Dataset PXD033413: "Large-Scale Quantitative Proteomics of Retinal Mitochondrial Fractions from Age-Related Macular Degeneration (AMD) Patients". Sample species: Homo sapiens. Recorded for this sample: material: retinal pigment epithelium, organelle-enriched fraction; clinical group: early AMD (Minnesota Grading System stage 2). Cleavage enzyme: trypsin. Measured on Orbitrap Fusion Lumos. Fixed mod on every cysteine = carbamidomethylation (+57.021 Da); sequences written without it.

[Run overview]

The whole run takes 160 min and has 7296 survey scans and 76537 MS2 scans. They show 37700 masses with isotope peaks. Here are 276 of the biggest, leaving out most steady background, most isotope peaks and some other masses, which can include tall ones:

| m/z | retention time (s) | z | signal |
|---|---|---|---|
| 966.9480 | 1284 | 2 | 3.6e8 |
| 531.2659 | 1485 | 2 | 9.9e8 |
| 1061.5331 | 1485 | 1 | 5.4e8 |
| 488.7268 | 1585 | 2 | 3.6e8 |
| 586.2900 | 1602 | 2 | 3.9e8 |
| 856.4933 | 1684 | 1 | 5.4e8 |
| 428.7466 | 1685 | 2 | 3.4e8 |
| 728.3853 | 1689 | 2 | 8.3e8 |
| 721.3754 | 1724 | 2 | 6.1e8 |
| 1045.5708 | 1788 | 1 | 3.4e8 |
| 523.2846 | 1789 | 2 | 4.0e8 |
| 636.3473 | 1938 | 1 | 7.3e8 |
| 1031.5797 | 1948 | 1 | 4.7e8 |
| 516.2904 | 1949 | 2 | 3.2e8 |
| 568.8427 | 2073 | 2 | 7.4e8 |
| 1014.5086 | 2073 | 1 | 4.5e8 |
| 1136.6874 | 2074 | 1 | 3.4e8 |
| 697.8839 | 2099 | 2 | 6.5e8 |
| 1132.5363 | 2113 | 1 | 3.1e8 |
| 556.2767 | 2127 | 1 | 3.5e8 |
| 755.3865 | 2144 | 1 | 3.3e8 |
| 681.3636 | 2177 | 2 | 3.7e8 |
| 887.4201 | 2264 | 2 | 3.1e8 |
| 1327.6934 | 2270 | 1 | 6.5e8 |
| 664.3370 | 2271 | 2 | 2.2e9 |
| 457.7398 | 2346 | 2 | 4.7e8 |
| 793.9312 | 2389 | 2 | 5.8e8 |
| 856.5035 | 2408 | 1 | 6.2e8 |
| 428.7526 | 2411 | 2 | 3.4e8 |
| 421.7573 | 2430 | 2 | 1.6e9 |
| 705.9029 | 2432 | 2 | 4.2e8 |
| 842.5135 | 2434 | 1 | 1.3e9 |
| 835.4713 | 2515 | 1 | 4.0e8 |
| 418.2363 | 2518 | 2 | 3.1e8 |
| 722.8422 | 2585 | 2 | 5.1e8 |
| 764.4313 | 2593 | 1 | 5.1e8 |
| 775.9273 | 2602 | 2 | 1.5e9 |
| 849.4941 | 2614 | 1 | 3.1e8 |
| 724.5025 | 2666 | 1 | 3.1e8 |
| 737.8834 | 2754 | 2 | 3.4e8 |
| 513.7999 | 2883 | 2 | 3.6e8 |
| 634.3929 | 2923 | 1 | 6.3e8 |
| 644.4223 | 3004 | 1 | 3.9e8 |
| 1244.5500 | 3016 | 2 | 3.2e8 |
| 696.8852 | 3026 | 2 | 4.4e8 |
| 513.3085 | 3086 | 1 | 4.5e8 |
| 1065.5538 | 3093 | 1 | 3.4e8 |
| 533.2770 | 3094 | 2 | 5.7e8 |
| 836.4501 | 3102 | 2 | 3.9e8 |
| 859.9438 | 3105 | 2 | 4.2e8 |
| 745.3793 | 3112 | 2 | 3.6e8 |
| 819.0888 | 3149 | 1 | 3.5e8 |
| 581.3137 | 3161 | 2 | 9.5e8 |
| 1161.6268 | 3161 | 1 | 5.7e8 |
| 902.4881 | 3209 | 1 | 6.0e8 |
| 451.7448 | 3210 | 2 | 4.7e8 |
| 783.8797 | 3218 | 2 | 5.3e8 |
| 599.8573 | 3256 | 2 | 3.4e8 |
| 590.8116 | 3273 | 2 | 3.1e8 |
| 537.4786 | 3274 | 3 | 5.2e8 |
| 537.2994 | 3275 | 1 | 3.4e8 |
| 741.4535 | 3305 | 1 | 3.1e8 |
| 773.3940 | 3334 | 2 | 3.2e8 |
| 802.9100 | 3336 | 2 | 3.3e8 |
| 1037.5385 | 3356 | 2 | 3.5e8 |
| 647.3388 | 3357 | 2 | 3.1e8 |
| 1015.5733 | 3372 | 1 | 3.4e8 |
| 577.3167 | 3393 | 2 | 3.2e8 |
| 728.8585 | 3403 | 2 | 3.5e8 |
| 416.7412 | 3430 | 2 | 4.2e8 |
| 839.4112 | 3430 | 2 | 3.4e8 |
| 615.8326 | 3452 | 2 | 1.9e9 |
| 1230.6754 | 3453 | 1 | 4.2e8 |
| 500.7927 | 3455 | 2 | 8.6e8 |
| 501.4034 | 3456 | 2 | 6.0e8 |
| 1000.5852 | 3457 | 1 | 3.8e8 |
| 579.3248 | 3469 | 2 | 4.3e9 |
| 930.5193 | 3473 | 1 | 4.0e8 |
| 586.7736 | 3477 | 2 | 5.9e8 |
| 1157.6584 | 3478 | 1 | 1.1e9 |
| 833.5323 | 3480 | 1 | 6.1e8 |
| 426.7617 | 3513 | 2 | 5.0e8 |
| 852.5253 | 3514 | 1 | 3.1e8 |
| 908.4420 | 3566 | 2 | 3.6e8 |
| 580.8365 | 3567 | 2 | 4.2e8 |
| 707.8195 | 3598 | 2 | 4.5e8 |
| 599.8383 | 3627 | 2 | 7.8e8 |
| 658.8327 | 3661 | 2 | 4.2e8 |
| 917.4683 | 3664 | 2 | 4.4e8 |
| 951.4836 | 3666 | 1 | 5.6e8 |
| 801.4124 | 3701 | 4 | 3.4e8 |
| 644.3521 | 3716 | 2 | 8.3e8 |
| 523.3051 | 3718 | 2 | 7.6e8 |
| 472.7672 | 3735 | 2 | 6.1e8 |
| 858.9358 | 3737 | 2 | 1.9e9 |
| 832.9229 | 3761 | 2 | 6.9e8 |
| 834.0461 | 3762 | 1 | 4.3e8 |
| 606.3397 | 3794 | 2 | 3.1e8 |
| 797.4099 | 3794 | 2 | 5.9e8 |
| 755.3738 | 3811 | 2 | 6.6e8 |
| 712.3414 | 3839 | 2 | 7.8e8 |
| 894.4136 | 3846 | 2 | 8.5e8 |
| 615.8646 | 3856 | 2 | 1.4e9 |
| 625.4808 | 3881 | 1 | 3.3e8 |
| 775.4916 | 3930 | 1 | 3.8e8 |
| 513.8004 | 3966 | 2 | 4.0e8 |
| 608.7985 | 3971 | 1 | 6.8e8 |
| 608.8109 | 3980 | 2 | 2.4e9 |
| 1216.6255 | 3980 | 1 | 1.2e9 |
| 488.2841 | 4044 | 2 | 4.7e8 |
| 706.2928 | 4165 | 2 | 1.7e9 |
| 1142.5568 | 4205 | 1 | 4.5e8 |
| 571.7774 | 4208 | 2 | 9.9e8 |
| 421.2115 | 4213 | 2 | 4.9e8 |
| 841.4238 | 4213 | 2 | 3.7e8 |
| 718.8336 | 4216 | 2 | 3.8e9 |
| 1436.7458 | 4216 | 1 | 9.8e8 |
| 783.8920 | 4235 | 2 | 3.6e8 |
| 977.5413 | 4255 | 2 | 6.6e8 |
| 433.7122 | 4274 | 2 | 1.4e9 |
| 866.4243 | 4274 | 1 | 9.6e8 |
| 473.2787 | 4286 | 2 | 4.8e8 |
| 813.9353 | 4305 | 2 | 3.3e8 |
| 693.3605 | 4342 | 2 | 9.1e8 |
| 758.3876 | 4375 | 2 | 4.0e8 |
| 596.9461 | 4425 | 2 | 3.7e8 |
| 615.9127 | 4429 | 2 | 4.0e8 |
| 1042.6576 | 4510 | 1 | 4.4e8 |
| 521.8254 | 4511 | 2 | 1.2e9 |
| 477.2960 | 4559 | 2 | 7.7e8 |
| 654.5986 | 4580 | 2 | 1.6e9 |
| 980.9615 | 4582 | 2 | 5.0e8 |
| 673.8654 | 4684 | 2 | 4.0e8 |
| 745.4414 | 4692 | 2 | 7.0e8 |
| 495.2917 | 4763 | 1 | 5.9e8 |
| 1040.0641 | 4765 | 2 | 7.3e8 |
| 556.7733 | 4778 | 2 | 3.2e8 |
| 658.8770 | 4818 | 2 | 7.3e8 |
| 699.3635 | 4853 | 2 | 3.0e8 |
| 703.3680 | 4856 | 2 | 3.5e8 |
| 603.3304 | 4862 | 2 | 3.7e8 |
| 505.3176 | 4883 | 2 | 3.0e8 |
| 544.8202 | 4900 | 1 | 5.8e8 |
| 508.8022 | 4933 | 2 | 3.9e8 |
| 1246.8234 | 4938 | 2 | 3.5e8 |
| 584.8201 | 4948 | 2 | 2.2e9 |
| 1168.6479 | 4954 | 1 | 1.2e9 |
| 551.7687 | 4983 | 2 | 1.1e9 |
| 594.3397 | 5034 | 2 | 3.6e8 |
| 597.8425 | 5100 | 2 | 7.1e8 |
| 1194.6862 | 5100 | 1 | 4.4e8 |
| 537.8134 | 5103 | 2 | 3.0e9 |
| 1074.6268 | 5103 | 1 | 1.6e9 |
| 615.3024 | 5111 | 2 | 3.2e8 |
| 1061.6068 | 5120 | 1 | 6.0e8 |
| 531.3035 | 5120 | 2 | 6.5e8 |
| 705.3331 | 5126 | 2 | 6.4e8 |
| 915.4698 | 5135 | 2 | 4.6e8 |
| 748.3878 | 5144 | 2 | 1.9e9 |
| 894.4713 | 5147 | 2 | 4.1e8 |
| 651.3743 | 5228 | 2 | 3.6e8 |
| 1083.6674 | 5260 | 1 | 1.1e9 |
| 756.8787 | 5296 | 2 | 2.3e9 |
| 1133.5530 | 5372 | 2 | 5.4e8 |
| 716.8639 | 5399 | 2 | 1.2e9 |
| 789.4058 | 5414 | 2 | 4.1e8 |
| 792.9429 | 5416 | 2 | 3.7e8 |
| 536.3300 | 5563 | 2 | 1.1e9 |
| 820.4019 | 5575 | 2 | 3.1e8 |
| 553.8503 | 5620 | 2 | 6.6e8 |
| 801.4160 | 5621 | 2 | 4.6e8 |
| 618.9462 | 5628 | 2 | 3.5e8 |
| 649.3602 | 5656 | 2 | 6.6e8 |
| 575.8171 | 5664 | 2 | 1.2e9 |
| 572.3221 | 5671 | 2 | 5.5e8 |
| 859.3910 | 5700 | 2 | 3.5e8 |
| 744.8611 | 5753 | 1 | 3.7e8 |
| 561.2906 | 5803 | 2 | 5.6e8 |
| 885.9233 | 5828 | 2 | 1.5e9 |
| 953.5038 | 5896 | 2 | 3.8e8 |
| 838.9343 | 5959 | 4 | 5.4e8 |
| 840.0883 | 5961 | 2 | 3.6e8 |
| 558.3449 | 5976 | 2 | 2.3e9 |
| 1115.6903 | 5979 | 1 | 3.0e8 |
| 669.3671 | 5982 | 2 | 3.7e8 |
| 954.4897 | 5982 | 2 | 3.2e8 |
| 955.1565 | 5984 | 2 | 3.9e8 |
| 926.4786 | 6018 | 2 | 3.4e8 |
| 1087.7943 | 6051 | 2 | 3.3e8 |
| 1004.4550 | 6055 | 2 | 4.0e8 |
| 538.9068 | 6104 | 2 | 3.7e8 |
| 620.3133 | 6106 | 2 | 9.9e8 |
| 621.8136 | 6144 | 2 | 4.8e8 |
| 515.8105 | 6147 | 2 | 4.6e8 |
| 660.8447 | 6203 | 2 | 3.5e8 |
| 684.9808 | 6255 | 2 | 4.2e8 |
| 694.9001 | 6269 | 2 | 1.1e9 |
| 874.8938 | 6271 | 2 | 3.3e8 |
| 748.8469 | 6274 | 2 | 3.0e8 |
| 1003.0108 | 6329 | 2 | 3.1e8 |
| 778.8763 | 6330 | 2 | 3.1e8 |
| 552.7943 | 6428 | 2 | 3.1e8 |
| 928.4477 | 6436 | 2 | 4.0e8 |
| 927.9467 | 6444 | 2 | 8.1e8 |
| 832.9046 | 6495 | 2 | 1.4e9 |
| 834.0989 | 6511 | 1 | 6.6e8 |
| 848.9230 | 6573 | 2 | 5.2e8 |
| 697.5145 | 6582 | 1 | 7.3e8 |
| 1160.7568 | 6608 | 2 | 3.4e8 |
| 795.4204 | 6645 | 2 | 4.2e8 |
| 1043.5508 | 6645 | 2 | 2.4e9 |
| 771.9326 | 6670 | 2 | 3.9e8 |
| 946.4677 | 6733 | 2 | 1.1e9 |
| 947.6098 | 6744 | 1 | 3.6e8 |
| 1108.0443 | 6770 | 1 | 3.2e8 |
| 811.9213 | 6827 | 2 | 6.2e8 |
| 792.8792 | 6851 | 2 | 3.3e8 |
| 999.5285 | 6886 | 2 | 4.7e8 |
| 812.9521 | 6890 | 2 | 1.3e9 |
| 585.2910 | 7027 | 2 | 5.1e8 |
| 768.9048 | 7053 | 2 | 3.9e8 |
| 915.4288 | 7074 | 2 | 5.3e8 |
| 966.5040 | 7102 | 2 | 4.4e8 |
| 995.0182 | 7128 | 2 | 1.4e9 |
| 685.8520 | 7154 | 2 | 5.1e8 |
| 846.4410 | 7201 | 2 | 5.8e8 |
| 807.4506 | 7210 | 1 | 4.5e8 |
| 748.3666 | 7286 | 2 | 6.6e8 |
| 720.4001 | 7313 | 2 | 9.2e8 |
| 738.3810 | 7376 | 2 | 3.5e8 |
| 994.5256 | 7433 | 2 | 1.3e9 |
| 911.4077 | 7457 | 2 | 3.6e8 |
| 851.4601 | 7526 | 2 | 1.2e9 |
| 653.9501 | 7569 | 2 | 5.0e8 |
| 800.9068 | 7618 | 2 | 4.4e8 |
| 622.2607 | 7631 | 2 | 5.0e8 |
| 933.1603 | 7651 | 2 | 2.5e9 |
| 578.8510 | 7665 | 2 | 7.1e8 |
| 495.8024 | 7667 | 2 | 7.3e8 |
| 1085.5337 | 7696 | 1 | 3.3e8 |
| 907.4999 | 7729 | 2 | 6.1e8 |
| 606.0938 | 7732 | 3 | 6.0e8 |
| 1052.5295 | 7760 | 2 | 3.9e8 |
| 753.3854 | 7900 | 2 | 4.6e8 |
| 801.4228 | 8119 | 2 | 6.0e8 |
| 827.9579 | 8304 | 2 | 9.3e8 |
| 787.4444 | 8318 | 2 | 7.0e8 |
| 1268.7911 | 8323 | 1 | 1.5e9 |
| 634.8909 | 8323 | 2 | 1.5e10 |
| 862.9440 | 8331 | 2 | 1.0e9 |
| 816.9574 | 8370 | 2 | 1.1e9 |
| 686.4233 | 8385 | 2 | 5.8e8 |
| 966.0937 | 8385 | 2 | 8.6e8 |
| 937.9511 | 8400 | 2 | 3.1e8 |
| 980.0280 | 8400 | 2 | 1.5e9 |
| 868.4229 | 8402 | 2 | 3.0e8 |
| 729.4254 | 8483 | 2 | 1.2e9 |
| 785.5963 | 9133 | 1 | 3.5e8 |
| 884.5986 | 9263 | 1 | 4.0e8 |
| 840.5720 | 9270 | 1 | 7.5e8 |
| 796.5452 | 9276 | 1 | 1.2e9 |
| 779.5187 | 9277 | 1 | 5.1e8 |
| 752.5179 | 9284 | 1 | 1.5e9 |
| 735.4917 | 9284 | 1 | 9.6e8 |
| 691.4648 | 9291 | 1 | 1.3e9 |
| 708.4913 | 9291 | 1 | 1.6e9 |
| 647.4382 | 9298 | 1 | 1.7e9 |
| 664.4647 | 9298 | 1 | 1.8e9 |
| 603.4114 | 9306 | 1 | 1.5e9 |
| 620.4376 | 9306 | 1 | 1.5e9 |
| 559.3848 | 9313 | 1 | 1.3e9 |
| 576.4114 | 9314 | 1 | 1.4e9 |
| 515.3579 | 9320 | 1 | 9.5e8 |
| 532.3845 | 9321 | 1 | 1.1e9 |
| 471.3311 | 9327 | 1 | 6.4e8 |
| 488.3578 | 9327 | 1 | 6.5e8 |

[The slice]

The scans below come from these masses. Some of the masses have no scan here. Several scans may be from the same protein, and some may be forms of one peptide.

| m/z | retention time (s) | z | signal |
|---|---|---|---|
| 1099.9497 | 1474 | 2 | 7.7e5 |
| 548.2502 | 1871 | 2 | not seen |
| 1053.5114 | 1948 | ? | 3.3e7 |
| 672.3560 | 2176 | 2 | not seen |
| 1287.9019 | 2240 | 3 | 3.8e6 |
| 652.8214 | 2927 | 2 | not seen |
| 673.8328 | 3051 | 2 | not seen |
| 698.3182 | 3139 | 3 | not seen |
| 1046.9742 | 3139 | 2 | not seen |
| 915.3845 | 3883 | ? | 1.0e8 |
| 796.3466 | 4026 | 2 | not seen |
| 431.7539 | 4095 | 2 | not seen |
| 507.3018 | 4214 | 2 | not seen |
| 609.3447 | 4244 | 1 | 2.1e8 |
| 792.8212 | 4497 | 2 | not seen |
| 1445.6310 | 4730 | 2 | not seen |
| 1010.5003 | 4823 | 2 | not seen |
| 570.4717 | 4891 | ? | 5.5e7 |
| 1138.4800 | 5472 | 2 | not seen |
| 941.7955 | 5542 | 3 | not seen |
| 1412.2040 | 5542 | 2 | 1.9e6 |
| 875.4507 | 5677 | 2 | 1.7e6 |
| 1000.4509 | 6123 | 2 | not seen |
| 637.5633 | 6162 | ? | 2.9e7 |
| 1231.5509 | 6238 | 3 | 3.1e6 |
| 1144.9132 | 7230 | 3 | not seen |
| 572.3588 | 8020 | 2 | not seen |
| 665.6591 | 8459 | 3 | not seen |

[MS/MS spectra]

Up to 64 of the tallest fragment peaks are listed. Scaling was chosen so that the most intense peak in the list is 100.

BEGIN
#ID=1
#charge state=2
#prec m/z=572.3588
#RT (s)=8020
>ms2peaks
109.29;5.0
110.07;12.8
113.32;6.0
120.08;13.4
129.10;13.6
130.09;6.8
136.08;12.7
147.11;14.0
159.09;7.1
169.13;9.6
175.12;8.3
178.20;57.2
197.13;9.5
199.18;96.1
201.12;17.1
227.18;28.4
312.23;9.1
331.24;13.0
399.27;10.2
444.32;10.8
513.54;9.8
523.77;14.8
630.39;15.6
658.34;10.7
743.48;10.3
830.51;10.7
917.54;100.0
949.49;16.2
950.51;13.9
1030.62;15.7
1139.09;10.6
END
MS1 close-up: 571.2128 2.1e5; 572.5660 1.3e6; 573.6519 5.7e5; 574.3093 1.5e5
Sequence: LLSSLWLALK (prob. 99%)
Source protein: GPI inositol-deacylase (PGAP1, Q75T13)
Fragment ions: {"129.10": "y1-H2O", "130.09": "y1-NH3", "147.11": "y1", "159.09": "immonium W", "199.18": "a2", "201.12": "internal LS", "227.18": "b2", "331.24": "y3", "444.32": "y4", "630.39": "y5", "743.48": "y6", "830.51": "y7", "917.54": "y8", "1030.62": "y9"}

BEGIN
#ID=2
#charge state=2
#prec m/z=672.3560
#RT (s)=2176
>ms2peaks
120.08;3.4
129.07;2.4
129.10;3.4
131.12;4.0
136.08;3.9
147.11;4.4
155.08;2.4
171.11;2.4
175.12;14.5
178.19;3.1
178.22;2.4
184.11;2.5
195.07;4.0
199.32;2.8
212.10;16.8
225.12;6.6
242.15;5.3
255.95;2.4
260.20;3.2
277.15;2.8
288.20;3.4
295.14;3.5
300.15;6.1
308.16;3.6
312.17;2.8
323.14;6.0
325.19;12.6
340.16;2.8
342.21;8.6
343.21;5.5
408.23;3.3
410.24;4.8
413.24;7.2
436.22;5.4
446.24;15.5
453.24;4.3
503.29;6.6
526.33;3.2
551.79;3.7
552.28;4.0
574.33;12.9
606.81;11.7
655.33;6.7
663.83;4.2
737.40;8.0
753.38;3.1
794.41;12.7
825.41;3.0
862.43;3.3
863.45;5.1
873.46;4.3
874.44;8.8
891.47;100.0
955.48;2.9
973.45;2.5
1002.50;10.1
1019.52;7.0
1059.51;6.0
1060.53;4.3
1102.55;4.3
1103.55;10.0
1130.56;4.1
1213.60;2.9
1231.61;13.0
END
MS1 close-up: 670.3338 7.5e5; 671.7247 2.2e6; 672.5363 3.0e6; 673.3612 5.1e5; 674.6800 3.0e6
Sequence: GALGPGPGLGHPGEK (prob. 50%) / GALGPGGPLGHPGEK (prob. 25%)
Fragment ions, taking the likeliest candidate: {"129.07": "b2", "129.10": "y1-H2O", "147.11": "y1", "212.10": "internal GPG", "242.15": "b3", "325.19": "internal LGPG", "446.24": "y9^2+", "453.24": "b6", "551.79": "y12^2+", "663.83": "p-NH3^2+", "737.40": "y7", "794.41": "y8", "873.46": "y9-H2O", "874.44": "y9-NH3", "891.47": "y9", "1102.55": "y12"}

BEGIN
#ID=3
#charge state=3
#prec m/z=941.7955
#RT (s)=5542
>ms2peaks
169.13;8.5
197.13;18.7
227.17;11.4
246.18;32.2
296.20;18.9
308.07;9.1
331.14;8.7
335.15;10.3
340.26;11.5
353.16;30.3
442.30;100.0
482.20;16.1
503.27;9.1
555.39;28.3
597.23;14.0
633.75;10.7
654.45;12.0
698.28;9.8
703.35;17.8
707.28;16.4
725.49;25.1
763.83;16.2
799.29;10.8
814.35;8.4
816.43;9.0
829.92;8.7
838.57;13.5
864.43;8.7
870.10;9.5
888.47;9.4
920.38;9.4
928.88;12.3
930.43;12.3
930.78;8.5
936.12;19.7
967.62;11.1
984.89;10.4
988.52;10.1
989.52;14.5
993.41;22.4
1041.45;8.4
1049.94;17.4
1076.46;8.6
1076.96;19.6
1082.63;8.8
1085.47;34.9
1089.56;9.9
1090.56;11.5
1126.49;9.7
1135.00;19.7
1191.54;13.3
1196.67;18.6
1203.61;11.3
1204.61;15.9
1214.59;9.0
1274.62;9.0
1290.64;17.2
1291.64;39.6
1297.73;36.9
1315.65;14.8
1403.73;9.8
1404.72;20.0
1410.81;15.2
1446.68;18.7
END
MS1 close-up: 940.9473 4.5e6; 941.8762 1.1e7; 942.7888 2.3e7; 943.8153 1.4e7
Sequence: TNHEDSDKDHSFLTNDELAVLPVVK (prob. 99%)
Source protein: Tyrosine-protein phosphatase non-receptor type 13 (PTPN13, Q12923)
Fragment ions: {"169.13": "internal PV-CO", "197.13": "internal PV", "246.18": "y2", "296.20": "internal PVV", "335.15": "b3-H2O", "353.16": "b3", "442.30": "y4", "482.20": "b4", "555.39": "y5", "597.23": "b5", "633.75": "b11^2+", "654.45": "y6", "698.28": "b12-H2O^2+", "707.28": "b12^2+", "725.49": "y7", "763.83": "b13^2+", "799.29": "b7", "814.35": "b14^2+", "838.57": "y8", "870.10": "y23^3+", "920.38": "b16-NH3^2+", "928.88": "b16^2+", "936.12": "p-NH3^3+", "967.62": "y9", "984.89": "b17-NH3^2+", "993.41": "b17^2+", "1049.94": "b18^2+", "1076.46": "b19-H2O^2+", "1076.96": "b19-NH3^2+", "1082.63": "y10", "1085.47": "b19^2+", "1126.49": "b20-NH3^2+", "1135.00": "b20^2+", "1191.54": "b21^2+", "1196.67": "y11", "1297.73": "y12", "1410.81": "y13"}
Apparently also in the isolation window: AVCM(ox)LSNTTAIAEAWAR (2+, m/z 940.95): b3 331.14, y4 503.27, y6 703.35, y7 816.43, y9 988.52, y10 1089.56, y11 1203.61, y12 1290.64, y13 1403.73

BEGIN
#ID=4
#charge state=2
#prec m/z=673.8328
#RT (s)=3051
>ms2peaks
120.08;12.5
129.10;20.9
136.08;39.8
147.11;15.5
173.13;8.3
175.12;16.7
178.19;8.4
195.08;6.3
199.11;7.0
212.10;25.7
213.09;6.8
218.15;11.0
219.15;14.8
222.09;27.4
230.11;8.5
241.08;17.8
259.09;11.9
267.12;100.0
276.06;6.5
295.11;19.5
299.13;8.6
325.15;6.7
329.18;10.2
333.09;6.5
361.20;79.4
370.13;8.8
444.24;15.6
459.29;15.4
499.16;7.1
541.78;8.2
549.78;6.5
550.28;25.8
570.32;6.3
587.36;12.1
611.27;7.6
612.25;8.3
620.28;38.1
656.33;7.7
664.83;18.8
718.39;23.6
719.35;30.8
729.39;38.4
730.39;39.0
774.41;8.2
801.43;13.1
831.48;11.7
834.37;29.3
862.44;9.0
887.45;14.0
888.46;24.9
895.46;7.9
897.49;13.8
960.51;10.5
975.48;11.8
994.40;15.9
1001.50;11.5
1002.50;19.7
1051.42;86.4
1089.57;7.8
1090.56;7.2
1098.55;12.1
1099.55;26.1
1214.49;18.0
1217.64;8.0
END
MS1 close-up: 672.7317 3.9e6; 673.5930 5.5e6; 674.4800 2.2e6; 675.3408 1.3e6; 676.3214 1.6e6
Sequence: QEEELMQLQAK (prob. 99%)
Source protein: Tyrosine-protein phosphatase non-receptor type 13 (PTPN13, Q12923)
Fragment ions: {"129.10": "y1-H2O", "147.11": "y1", "218.15": "y2", "230.11": "a2", "241.08": "b2-NH3", "329.18": "y3-NH3", "370.13": "b3-NH3", "459.29": "y4", "499.16": "b4-NH3", "570.32": "y5-NH3", "587.36": "y5", "611.27": "b5-H2O", "612.25": "b5-NH3", "664.83": "p-H2O^2+", "718.39": "y6", "831.48": "y7", "960.51": "y8", "1089.57": "y9"}
Apparently also in the isolation window: VFPNSAPLEGGTR (2+, m/z 672.85): y1 175.12, y7 729.39, y9 887.45, y10 1001.50, y11 1098.55

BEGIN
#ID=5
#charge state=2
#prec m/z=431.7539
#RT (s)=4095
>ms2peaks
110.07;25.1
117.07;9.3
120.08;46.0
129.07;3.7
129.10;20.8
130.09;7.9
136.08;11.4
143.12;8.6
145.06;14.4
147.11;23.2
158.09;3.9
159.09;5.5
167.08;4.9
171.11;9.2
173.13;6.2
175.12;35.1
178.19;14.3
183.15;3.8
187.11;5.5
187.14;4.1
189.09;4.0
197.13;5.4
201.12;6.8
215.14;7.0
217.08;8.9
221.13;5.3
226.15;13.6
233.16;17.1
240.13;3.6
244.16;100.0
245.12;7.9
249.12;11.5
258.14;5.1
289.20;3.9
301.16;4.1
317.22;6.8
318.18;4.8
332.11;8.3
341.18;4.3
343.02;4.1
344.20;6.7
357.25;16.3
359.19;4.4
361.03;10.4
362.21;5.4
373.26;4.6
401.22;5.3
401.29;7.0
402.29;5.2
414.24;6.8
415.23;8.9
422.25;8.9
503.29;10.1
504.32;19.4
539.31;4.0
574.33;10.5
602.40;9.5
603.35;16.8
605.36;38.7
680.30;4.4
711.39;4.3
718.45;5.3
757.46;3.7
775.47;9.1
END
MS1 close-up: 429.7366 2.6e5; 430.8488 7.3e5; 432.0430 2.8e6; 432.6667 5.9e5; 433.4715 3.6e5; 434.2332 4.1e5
Sequence: SGLTFLPK (prob. 99%)
Source protein: GPI inositol-deacylase (PGAP1, Q75T13)
Fragment ions: {"117.07": "a2", "120.08": "immonium F", "129.10": "y1-H2O", "130.09": "y1-NH3", "143.12": "internal GL-CO", "145.06": "b2", "147.11": "y1", "171.11": "internal GL", "187.14": "internal LT-CO", "197.13": "internal LT-H2O", "215.14": "internal LT", "221.13": "internal TF-CO", "226.15": "y2-H2O", "240.13": "b3-H2O", "244.16": "y2", "249.12": "internal TF", "258.14": "b3", "341.18": "b4-H2O", "344.20": "internal LTF-H2O", "357.25": "y3", "359.19": "b4", "362.21": "internal LTF", "504.32": "y4", "605.36": "y5", "718.45": "y6", "757.46": "y7-H2O", "775.47": "y7"}

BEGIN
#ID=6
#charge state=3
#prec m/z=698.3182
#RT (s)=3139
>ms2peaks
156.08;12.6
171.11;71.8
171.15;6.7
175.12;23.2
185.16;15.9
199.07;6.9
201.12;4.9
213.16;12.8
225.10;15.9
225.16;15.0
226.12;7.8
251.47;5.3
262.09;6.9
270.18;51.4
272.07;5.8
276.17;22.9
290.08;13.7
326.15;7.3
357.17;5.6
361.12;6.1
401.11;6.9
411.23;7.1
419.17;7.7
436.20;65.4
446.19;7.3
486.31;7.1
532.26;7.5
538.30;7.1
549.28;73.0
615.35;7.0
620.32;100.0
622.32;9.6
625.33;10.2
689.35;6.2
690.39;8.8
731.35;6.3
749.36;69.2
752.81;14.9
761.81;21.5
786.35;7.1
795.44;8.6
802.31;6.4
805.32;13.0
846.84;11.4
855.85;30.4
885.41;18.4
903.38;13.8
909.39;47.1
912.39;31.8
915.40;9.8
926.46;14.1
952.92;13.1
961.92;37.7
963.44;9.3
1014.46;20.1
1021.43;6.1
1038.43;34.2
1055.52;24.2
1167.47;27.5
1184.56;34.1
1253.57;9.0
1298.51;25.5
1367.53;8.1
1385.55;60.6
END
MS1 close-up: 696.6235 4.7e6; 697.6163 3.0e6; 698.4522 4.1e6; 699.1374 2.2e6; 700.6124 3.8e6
Sequence: AVVLTSHSMEECEALCTR (prob. 99%)
Source protein: Retinal-specific phospholipid-transporting ATPase ABCA4 (ABCA4, P78363)
Fragment ions: {"171.11": "b2", "175.12": "y1", "185.16": "internal VL-CO", "213.16": "internal VL", "225.10": "internal SH", "262.09": "internal CT", "270.18": "b3", "272.07": "internal EC-H2O", "276.17": "y2", "290.08": "internal EC", "326.15": "internal TSH", "361.12": "internal CEA", "419.17": "y3-NH3", "436.20": "y3", "446.19": "y7-H2O^2+", "549.28": "y4", "620.32": "y5", "690.39": "b7-H2O", "731.35": "y6-H2O", "749.36": "y6", "752.81": "y12-H2O^2+", "761.81": "y12^2+", "795.44": "b8", "805.32": "y13^2+", "846.84": "y14-H2O^2+", "855.85": "y14^2+", "903.38": "y15-H2O^2+", "909.39": "y7", "912.39": "y15^2+", "952.92": "y16-H2O^2+", "961.92": "y16^2+", "1038.43": "y8", "1055.52": "b10", "1167.47": "y9", "1184.56": "b11", "1298.51": "y10", "1367.53": "y11-H2O", "1385.55": "y11"}

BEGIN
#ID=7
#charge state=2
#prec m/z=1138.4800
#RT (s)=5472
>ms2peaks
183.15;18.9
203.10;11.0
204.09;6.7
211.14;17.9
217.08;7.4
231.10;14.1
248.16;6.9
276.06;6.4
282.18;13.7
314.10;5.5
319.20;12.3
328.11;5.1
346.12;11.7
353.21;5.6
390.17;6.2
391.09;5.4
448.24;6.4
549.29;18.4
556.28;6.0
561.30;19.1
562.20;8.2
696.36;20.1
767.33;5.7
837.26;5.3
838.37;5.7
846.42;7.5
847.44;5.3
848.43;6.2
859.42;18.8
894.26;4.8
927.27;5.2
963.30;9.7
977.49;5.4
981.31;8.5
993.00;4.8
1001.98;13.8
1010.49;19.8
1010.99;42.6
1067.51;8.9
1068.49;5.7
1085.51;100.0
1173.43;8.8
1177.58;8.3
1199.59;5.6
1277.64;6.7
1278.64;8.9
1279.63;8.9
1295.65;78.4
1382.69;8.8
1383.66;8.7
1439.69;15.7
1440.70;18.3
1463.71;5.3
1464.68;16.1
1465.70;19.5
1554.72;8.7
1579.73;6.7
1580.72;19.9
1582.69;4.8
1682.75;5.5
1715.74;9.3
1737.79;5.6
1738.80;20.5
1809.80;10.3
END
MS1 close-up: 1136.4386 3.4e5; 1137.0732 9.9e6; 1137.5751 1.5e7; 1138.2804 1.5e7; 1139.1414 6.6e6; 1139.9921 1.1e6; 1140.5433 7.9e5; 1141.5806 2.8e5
Sequence: TEDTDCDGSPLPEYFTEATK (prob. 99%)
Source protein: Tyrosine-protein phosphatase non-receptor type 13 (PTPN13, Q12923)
Fragment ions: {"183.15": "internal PL-CO", "203.10": "a2", "211.14": "internal PL", "217.08": "internal DT", "231.10": "b2", "248.16": "y2", "276.06": "internal DC", "319.20": "y3", "328.11": "b3-H2O", "346.12": "b3", "390.17": "internal PEY", "391.09": "internal DCD", "448.24": "y4", "549.29": "y5", "562.20": "b5", "696.36": "y6", "767.33": "internal PEYFTE", "837.26": "b7", "859.42": "y7", "963.30": "b9-H2O", "981.31": "b9", "1067.51": "y9-H2O", "1068.49": "y9-NH3", "1085.51": "y9", "1173.43": "b11-H2O", "1277.64": "y11-H2O", "1278.64": "y11-H2O M+1", "1295.65": "y11", "1382.69": "y12", "1439.69": "y13", "1440.70": "y13 M+1", "1554.72": "y14"}

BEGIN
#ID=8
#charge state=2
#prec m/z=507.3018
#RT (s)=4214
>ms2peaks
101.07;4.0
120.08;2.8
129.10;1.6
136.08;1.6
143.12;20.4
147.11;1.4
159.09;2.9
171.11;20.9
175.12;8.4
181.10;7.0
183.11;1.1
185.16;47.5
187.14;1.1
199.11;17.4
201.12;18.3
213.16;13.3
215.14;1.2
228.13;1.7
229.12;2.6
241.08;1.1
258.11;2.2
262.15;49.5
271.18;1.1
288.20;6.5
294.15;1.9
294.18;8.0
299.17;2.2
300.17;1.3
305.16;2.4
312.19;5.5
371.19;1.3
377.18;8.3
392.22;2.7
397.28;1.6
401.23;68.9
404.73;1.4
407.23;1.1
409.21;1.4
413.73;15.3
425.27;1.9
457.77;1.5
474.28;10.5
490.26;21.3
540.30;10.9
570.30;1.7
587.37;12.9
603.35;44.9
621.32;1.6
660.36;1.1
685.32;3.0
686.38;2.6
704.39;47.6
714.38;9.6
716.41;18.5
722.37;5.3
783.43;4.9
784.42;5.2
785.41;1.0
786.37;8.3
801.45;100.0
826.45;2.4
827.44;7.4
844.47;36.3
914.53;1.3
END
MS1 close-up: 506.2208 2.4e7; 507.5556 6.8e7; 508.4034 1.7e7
Sequence: VLPTLLDSR (prob. 99%)
Source protein: Retinal-specific phospholipid-transporting ATPase ABCA4 (ABCA4, P78363)
Fragment ions: {"175.12": "y1", "181.10": "internal PT-H2O", "185.16": "a2", "187.14": "internal TL-CO", "199.11": "internal PT", "201.12": "internal LD-CO", "213.16": "b2", "215.14": "internal TL", "229.12": "internal LD", "262.15": "y2", "294.18": "internal LPT-H2O", "312.19": "internal LPT", "377.18": "y3", "392.22": "y7-H2O^2+", "401.23": "y7^2+", "425.27": "internal LPTL", "457.77": "y8^2+", "490.26": "y4", "540.30": "internal PTLLD", "603.35": "y5", "686.38": "y6-H2O", "704.39": "y6", "783.43": "y7-H2O", "784.42": "y7-NH3", "801.45": "y7", "914.53": "y8"}
Apparently also in the isolation window: AVQELWLR (2+, m/z 507.79): b2 171.11, y2 288.20, b3 299.17, y3 474.28, y4 587.37, y5 716.41, y6 844.47

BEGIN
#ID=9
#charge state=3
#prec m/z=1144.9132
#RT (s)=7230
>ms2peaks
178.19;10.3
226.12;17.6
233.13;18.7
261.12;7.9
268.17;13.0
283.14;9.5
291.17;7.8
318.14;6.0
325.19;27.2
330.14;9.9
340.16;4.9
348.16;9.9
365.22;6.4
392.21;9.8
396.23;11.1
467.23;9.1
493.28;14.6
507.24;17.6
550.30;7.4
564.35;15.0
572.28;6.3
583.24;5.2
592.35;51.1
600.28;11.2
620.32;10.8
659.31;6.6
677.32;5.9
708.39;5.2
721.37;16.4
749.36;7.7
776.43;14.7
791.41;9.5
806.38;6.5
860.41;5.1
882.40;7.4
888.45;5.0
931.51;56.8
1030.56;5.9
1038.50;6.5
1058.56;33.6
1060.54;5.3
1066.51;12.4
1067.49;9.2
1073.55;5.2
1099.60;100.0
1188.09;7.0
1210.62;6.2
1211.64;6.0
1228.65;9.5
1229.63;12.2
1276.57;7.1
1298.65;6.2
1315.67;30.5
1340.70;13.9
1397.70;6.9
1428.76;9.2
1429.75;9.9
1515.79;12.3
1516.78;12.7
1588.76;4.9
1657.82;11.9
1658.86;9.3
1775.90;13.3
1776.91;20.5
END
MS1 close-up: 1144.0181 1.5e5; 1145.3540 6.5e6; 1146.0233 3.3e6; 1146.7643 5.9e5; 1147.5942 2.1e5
Sequence: PVAPQVPSPGGAPGQGPYPYSLSEPAPLTLDTSGK (prob. 90%)
Fragment ions: {"226.12": "internal PQ", "233.13": "internal PY-CO", "261.12": "internal PY", "268.17": "b3", "283.14": "internal PGQ", "291.17": "y3", "318.14": "internal GPY", "325.19": "internal PQV", "330.14": "internal PYS-H2O", "340.16": "internal PGQG", "348.16": "internal PYS", "365.22": "b4", "392.21": "y4", "467.23": "internal PSPGGA", "493.28": "b5", "507.24": "y5", "550.30": "y11^2+", "564.35": "a6", "592.35": "b6", "600.28": "internal PGQGPY", "620.32": "y6", "721.37": "y7", "776.43": "b8", "888.45": "y17^2+", "931.51": "y9", "1030.56": "a12", "1058.56": "b12", "1099.60": "y11", "1188.09": "y23^2+", "1210.62": "y12-H2O", "1228.65": "y12", "1298.65": "y13-NH3", "1315.67": "y13", "1340.70": "b15", "1397.70": "b16", "1428.76": "y14", "1429.75": "y14 M+1", "1515.79": "y15", "1657.82": "b18", "1775.90": "y17", "1776.91": "y17 M+1"}

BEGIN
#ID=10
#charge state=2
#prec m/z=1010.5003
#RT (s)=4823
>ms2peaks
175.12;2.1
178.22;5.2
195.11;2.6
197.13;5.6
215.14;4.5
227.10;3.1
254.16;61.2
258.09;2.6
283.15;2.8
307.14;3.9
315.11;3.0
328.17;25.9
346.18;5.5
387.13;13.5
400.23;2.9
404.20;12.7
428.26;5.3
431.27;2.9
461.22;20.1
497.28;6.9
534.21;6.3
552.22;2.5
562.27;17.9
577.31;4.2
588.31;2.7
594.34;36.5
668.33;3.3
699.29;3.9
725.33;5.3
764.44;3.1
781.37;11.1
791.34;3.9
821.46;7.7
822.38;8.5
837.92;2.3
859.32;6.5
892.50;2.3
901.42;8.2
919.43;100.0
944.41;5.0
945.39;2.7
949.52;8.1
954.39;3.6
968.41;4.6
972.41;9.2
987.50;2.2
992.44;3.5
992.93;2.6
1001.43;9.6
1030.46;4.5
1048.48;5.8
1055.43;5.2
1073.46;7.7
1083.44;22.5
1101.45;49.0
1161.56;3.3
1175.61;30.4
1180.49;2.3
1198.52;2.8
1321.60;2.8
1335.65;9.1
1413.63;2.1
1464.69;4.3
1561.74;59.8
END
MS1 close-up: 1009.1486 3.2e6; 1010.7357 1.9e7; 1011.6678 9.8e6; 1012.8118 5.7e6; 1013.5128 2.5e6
Sequence: LTMLPECPEGAGGLPPPQR (prob. 99%)
Source protein: Retinal-specific phospholipid-transporting ATPase ABCA4 (ABCA4, P78363)
Fragment ions: {"175.12": "y1", "197.13": "b2-H2O", "215.14": "b2", "328.17": "b3-H2O", "346.18": "b3", "387.13": "internal PEC", "400.23": "y3", "497.28": "y4", "577.31": "y5-NH3", "588.31": "y12^2+", "594.34": "y5", "668.33": "y13^2+", "764.44": "y7", "781.37": "y15^2+", "821.46": "y8", "837.92": "y16^2+", "892.50": "y9", "949.52": "y10", "1175.61": "y12", "1335.65": "y13", "1464.69": "y14", "1561.74": "y15"}

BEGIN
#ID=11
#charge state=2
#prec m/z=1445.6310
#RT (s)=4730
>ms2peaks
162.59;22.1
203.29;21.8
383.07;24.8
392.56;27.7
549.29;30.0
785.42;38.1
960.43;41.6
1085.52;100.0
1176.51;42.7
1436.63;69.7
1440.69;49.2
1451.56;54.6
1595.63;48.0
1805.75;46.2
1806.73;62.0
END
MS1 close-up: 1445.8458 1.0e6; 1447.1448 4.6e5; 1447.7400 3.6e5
Relative to scan 7, this peptide measures about 614.30 Da heavier. Shared peaks include that scan's y5 and y9. Shifted by that mass: that scan's b3 to 960.43 (b8 here), b5 to 1176.51 (b10 here), b7 to 1451.56 (b12 here), b9 to 1595.63 (b14 here).
Sequence: LSEERTEDTDCDGSPLPEYFTEATK (prob. 90%)
Source protein: Tyrosine-protein phosphatase non-receptor type 13 (PTPN13, Q12923)
Fragment ions: {"549.29": "y5", "960.43": "b8", "1085.52": "y9", "1176.51": "b10", "1436.63": "p-H2O^2+", "1451.56": "b12", "1595.63": "b14", "1805.75": "b16"}

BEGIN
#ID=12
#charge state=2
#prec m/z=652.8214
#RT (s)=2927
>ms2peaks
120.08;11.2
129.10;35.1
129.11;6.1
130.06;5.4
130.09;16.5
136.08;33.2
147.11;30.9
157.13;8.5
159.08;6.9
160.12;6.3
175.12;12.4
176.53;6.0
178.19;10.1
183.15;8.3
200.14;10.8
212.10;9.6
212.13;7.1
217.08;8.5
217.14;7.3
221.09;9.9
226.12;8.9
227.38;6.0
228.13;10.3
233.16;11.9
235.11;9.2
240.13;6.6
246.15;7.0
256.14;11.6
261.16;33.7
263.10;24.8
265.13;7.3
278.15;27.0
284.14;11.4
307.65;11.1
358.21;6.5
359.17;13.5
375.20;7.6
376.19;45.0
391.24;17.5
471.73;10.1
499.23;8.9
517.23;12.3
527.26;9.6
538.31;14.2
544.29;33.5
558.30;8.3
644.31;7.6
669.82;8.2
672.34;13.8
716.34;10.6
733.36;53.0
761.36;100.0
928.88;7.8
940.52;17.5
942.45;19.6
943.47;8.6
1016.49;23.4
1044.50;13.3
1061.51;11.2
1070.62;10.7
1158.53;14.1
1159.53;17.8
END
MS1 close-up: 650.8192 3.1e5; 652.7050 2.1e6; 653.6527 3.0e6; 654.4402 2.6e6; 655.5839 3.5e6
Sequence: RSDGTPFPWNK (prob. 99%)
Source protein: Endoplasmic reticulum aminopeptidase 1 (ERAP1, Q9NZ08)
Fragment ions: {"120.08": "immonium F", "129.10": "y1-H2O", "130.09": "y1-NH3", "147.11": "y1", "261.16": "y2", "307.65": "b6^2+", "359.17": "b3", "499.23": "b5-H2O", "517.23": "b5", "527.26": "y4-NH3", "544.29": "y4", "644.31": "p-NH3^2+", "733.36": "a7", "761.36": "b7", "1016.49": "a9", "1044.50": "b9", "1061.51": "y9", "1158.53": "b10", "1159.53": "b10 M+1"}

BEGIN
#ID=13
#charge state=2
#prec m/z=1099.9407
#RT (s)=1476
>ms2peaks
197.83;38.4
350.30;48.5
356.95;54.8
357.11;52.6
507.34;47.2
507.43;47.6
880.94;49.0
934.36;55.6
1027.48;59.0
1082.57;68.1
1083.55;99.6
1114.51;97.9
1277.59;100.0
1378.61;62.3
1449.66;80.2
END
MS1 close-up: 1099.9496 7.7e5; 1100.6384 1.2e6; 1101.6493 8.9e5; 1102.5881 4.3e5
Sequence: GDSDMDEATYSSSQDHQTPK (prob. 90%)
Source protein: Tyrosine-protein phosphatase non-receptor type 13 (PTPN13, Q12923)
Fragment ions: {"357.11": "b4-H2O", "1027.48": "y9", "1114.51": "y10", "1277.59": "y11", "1378.61": "y12", "1449.66": "y13"}

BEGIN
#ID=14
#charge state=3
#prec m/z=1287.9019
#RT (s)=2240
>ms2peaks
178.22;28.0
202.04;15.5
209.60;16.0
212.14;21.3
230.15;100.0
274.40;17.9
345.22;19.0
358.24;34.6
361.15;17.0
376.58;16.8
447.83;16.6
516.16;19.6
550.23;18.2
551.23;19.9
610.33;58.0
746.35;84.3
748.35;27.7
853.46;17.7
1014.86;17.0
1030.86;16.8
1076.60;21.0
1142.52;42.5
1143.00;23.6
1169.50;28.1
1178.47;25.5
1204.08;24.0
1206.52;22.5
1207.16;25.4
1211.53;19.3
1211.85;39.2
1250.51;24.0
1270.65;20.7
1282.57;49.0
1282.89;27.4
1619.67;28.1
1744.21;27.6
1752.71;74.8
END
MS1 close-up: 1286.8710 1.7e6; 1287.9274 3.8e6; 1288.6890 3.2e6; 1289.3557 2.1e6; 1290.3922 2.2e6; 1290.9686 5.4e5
Sequence: TKKPGISDVTDYSDRGDSDMDEATYSSSQDHQTPK (prob. 60%)
Source protein: Tyrosine-protein phosphatase non-receptor type 13 (PTPN13, Q12923), if the peptide is right
Fragment ions: {"212.14": "b2-H2O", "230.15": "b2", "345.22": "y3", "358.24": "b3", "610.33": "y5", "1142.52": "b21^2+", "1744.21": "y32-NH3^2+", "1752.71": "y32^2+"}

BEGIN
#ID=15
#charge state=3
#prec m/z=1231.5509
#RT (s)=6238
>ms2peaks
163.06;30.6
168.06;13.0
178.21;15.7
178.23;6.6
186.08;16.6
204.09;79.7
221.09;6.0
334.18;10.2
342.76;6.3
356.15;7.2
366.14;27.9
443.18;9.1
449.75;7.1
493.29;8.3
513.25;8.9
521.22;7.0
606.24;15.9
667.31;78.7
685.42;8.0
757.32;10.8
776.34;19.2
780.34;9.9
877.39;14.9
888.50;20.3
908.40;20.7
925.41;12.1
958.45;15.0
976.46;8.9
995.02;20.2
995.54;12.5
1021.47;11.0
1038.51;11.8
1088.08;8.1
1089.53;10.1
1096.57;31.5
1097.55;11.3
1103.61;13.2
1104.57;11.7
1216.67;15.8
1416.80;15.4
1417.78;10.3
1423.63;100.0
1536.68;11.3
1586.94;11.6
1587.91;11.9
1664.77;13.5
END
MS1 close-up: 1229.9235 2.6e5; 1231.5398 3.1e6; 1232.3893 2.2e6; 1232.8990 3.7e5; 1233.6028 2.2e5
Sequence: SPEEYGITVISQPLN(HexNAc2Hex8)LTK with an M+1 precursor (prob. 90%)
Source protein: Retinal-specific phospholipid-transporting ATPase ABCA4 (ABCA4, P78363)
Fragment ions: {"168.06": "oxonium HexNAc-2H2O", "186.08": "oxonium HexNAc-H2O", "204.09": "oxonium HexNAc", "334.18": "internal YGI", "356.15": "internal PEE", "366.14": "oxonium HexHexNAc", "443.18": "b4", "606.24": "b5", "685.42": "y6", "776.34": "b7", "877.39": "b8", "958.45": "b9-H2O", "976.46": "b9", "995.02": "Y0^2+", "1089.53": "b10", "1096.57": "Y1^2+"}

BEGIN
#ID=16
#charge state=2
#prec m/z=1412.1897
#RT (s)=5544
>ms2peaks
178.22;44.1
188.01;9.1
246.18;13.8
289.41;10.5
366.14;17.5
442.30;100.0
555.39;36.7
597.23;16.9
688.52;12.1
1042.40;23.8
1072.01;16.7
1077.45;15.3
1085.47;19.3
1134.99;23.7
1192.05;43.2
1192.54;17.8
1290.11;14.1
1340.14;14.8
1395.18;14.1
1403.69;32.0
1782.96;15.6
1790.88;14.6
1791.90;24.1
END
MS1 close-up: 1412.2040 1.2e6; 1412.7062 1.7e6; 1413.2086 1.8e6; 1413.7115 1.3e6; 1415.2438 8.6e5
The same neutral mass as scan 3, at another charge and at about the same time. The peaks in common include scan 3's b5, b19^2+, y2, y4 and y5.
Sequence: TNHEDSDKDHSFLTNDELAVLPVVK (prob. 90%)
Source protein: Tyrosine-protein phosphatase non-receptor type 13 (PTPN13, Q12923)
Fragment ions: {"246.18": "y2", "442.30": "y4", "555.39": "y5", "597.23": "b5", "1042.40": "b9", "1085.47": "b19^2+", "1403.69": "p-NH3^2+"}

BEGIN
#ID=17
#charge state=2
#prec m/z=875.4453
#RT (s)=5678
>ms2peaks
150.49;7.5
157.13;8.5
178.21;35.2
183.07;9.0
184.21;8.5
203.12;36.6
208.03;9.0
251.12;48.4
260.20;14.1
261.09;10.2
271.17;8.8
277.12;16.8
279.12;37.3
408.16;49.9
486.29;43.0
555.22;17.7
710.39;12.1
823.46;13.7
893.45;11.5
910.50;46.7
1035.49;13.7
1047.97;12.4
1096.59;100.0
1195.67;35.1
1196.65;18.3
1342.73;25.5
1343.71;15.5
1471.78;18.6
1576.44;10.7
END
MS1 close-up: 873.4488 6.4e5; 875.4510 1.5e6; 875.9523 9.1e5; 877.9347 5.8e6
Sequence: FMEFVSVSVTHPELK (prob. 99%)
Source protein: Endoplasmic reticulum aminopeptidase 1 (ERAP1, Q9NZ08)
Fragment ions: {"251.12": "a2", "260.20": "y2", "261.09": "internal ME", "277.12": "internal EF", "279.12": "b2", "408.16": "b3", "486.29": "y4", "555.22": "b4", "823.46": "y7", "910.50": "y8", "1096.59": "y10", "1195.67": "y11", "1342.73": "y12", "1471.78": "y13"}

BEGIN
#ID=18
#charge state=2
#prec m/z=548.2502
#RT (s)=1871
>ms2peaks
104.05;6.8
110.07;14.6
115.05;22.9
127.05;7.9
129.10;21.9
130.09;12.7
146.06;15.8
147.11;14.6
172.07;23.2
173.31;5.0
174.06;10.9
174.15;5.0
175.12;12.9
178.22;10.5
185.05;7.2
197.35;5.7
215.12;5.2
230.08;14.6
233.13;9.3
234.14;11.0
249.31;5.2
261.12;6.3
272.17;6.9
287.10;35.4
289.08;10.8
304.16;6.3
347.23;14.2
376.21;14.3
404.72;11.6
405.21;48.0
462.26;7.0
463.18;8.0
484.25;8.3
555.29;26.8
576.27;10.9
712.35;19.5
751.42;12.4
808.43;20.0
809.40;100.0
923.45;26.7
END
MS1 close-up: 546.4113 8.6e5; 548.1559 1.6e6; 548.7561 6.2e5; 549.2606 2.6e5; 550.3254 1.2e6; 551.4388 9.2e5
Sequence: GGGDPYSDLSK (prob. 99%)
Source protein: Metal transporter CNNM3 (CNNM3, Q8NE01)
Fragment ions: {"115.05": "b2", "129.10": "y1-H2O", "130.09": "y1-NH3", "147.11": "y1", "172.07": "b3", "230.08": "internal GGD", "233.13": "internal PY-CO", "234.14": "y2", "261.12": "internal PY", "287.10": "b4", "347.23": "y3", "405.21": "y7^2+", "462.26": "y4", "463.18": "internal DPYS", "576.27": "internal PYSDL", "712.35": "y6", "809.40": "y7"}

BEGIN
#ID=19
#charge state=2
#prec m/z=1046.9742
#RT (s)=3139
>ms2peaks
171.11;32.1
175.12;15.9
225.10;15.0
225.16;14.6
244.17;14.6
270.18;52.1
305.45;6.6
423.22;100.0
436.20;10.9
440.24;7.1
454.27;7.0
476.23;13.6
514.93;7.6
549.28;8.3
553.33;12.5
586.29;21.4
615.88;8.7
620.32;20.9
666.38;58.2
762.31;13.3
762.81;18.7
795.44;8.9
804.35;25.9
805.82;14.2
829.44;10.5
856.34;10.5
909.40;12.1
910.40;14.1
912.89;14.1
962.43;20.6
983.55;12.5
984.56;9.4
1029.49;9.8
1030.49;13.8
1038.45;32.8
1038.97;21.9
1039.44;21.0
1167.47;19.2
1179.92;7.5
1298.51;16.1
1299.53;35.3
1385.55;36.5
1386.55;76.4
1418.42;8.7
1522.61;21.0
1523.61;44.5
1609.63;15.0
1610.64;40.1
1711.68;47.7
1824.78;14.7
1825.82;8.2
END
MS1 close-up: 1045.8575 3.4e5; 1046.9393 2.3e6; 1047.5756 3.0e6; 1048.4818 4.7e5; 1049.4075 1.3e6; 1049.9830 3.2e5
Same neutral mass as scan 6, in a different charge state and at about the same time. Recurring here: that scan's y3, y4, y5, y7, y8, y9, y10 and y11.
Sequence: AVVLTSHSMEECEALCTR (prob. 99%)
Source protein: Retinal-specific phospholipid-transporting ATPase ABCA4 (ABCA4, P78363)
Fragment ions: {"171.11": "b2", "175.12": "y1", "270.18": "b3", "436.20": "y3", "549.28": "y4", "553.33": "b6-H2O", "620.32": "y5", "795.44": "b8", "909.40": "y7", "1038.45": "y8", "1167.47": "y9", "1298.51": "y10", "1385.55": "y11", "1522.61": "y12", "1609.63": "y13"}

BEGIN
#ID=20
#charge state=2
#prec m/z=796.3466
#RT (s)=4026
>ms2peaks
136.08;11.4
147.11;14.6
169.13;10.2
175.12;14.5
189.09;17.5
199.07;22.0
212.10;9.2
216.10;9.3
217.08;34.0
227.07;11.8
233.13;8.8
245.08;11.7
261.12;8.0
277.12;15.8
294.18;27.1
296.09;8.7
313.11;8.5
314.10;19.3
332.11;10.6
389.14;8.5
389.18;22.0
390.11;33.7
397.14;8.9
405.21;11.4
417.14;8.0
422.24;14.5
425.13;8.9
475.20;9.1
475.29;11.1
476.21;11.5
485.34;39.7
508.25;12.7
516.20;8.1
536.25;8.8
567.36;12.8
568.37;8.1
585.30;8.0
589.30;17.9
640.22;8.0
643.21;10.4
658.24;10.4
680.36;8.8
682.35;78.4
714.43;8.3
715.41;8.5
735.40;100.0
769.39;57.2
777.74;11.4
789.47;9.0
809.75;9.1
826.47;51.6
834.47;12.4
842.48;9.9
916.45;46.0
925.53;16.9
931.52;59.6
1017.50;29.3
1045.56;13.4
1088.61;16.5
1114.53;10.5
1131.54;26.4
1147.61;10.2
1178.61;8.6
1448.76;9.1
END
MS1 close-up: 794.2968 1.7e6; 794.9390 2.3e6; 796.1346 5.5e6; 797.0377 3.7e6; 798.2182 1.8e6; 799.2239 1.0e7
Sequence: EDSENTFSPYQFK (prob. 99%)
Source protein: Tyrosine-protein phosphatase non-receptor type 13 (PTPN13, Q12923)
Fragment ions: {"136.08": "immonium Y", "147.11": "y1", "217.08": "a2", "227.07": "b2-H2O", "245.08": "b2", "294.18": "y2", "314.10": "b3-H2O", "332.11": "b3", "389.18": "internal PYQ", "405.21": "y3-NH3", "422.24": "y3", "476.21": "internal SPYQ", "536.25": "internal PYQF", "585.30": "y4", "658.24": "b6-H2O", "682.35": "y5", "769.39": "y6", "916.45": "y7", "1017.50": "y8", "1131.54": "y9"}

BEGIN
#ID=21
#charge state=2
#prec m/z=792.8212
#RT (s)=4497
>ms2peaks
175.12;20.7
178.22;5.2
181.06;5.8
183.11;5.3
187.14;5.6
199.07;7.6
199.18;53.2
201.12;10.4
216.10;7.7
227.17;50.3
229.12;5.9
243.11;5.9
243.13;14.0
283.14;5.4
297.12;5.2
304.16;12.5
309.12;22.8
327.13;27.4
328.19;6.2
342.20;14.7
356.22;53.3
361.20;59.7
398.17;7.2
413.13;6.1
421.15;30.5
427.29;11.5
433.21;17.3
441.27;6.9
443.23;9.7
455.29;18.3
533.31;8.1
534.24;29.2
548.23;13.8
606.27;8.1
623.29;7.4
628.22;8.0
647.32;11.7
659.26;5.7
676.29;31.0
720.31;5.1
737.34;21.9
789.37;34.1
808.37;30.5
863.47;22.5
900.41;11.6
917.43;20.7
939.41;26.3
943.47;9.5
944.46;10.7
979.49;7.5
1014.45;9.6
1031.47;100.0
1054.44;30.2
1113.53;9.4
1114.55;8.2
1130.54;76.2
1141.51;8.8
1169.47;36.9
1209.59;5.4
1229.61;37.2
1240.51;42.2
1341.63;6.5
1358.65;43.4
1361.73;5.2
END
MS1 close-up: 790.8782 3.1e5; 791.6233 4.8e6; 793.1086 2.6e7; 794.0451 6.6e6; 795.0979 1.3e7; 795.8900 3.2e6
Sequence: ESQADDMANFDWR (prob. 99%)
Source protein: Retinal-specific phospholipid-transporting ATPase ABCA4 (ABCA4, P78363)
Fragment ions: {"175.12": "y1", "199.07": "b2-H2O", "327.13": "b3-H2O", "361.20": "y2", "398.17": "b4-H2O", "623.29": "y4", "628.22": "b6-H2O", "720.31": "y5-NH3", "737.34": "y5", "808.37": "y6", "939.41": "y7", "1054.44": "y8", "1169.47": "y9", "1240.51": "y10"}
Apparently also in the isolation window: ILEVVNQIQDEER (2+, m/z 792.91): b2 227.17, y2 304.16, b3 356.22, y3 433.21, b4 455.29, y4 548.23, y5 676.29, y6 789.37, y7 917.43, y8 1031.47, y9 1130.54, y10 1229.61, y11 1358.65

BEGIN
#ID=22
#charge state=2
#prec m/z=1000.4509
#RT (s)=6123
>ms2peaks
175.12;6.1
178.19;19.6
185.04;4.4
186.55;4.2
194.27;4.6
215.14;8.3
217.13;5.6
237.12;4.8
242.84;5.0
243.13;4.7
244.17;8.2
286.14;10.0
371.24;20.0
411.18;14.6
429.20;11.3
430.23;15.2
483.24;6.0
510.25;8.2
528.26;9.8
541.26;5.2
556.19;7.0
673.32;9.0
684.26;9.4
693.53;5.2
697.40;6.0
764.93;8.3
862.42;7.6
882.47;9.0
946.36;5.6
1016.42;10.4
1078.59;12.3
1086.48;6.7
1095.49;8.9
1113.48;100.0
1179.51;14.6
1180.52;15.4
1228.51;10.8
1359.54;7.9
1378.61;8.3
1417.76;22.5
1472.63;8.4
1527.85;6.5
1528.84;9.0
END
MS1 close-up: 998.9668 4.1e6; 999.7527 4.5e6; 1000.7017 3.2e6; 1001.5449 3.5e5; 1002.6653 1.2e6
Sequence: ELADVLMDPPMDDQPGEK (prob. 99%)
Source protein: Rab GTPase-activating protein 1 (RABGAP1, Q9Y3P9)
Fragment ions: {"215.14": "a2", "243.13": "b2", "286.14": "internal ADV", "411.18": "b4-H2O", "429.20": "b4", "430.23": "y4", "510.25": "b5-H2O", "528.26": "b5", "541.26": "y5-NH3", "673.32": "y6", "684.26": "internal PPMDDQ", "1016.42": "y9", "1095.49": "y10-H2O", "1113.48": "y10", "1228.51": "y11", "1359.54": "y12", "1472.63": "y13"}

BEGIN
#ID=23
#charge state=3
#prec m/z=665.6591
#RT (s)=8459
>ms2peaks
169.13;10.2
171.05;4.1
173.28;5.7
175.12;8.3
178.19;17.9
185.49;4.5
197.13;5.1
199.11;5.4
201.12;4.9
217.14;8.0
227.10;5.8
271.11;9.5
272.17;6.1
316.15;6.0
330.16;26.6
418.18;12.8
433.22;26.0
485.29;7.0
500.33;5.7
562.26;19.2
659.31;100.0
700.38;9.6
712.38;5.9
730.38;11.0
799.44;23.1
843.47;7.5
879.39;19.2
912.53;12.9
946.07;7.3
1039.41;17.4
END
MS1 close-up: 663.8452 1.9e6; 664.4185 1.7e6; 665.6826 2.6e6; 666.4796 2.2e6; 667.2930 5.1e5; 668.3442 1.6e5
Sequence: LMGILSDLLCGYPEGGGSR (prob. 90%)
Source protein: Retinal-specific phospholipid-transporting ATPase ABCA4 (ABCA4, P78363)
Fragment ions: {"175.12": "y1", "199.11": "internal PE-CO", "201.12": "internal LS", "217.14": "a2", "227.10": "internal PE", "316.15": "internal LSD", "330.16": "y7^2+", "433.22": "y5", "562.26": "y6", "659.31": "y7", "712.38": "b7-H2O", "730.38": "b7", "843.47": "b8", "879.39": "y9", "1039.41": "y10"}

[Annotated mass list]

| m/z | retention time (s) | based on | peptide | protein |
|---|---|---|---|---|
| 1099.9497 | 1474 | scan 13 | GDSDMDEATYSSSQDHQTPK | PTPN13 |
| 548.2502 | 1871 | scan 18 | GGGDPYSDLSK | CNNM3 |
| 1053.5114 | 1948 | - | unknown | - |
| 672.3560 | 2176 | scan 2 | GALGPGPGLGHPGEK (uncertain) | - |
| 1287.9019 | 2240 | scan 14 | TKKPGISDVTDYSDRGDSDMDEATYSSSQDHQTPK (uncertain) | PTPN13, if the peptide is right |
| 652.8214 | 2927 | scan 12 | RSDGTPFPWNK | ERAP1 |
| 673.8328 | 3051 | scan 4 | QEEELMQLQAK | PTPN13 |
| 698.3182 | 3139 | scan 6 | AVVLTSHSMEECEALCTR | ABCA4 |
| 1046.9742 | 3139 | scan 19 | AVVLTSHSMEECEALCTR | ABCA4 |
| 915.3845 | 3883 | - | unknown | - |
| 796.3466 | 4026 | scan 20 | EDSENTFSPYQFK | PTPN13 |
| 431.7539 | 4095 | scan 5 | SGLTFLPK | PGAP1 |
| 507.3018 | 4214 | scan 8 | VLPTLLDSR | ABCA4 |
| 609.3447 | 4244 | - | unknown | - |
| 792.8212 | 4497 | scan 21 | ESQADDMANFDWR | ABCA4 |
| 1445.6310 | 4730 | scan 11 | LSEERTEDTDCDGSPLPEYFTEATK | PTPN13 |
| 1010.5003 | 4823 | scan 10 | LTMLPECPEGAGGLPPPQR | ABCA4 |
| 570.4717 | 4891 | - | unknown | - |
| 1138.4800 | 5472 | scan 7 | TEDTDCDGSPLPEYFTEATK | PTPN13 |
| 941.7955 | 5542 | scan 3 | TNHEDSDKDHSFLTNDELAVLPVVK | PTPN13 |
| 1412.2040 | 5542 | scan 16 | TNHEDSDKDHSFLTNDELAVLPVVK | PTPN13 |
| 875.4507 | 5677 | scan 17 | FMEFVSVSVTHPELK | ERAP1 |
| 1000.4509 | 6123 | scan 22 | ELADVLMDPPMDDQPGEK | RABGAP1 |
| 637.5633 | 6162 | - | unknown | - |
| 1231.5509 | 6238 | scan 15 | SPEEYGITVISQPLN(HexNAc2Hex8)LTK with an M+1 precursor | ABCA4 |
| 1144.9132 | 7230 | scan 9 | PVAPQVPSPGGAPGQGPYPYSLSEPAPLTLDTSGK | - |
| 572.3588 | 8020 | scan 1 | LLSSLWLALK | PGAP1 |
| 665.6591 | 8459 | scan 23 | LMGILSDLLCGYPEGGGSR | ABCA4 |

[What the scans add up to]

- Scans 1 and 5: 2 peptides of GPI inositol-deacylase (PGAP1, Q75T13). These scans cover residues 251-258 and 707-716 of its 922 residues.
- Scans 3, 4, 7, 11, 13, 16 and 20: 6 peptides of Tyrosine-protein phosphatase non-receptor type 13 (PTPN13, Q12923). These scans cover residues 266-278, 483-493, 1319-1338, 2094-2118 and 2161-2185 of its 2485 residues. Scan 14 may belong here too.
- Scans 6, 8, 10, 15, 19, 21 and 23: 6 peptides of Retinal-specific phospholipid-transporting ATPase ABCA4 (ABCA4, P78363). These scans cover residues 256-264, 315-333, 488-500, 1496-1514, 1648-1665 and 2122-2139 of its 2273 residues.
- Scans 12 and 17: 2 peptides of Endoplasmic reticulum aminopeptidase 1 (ERAP1, Q9NZ08). These scans cover residues 41-51 and 381-395 of its 941 residues.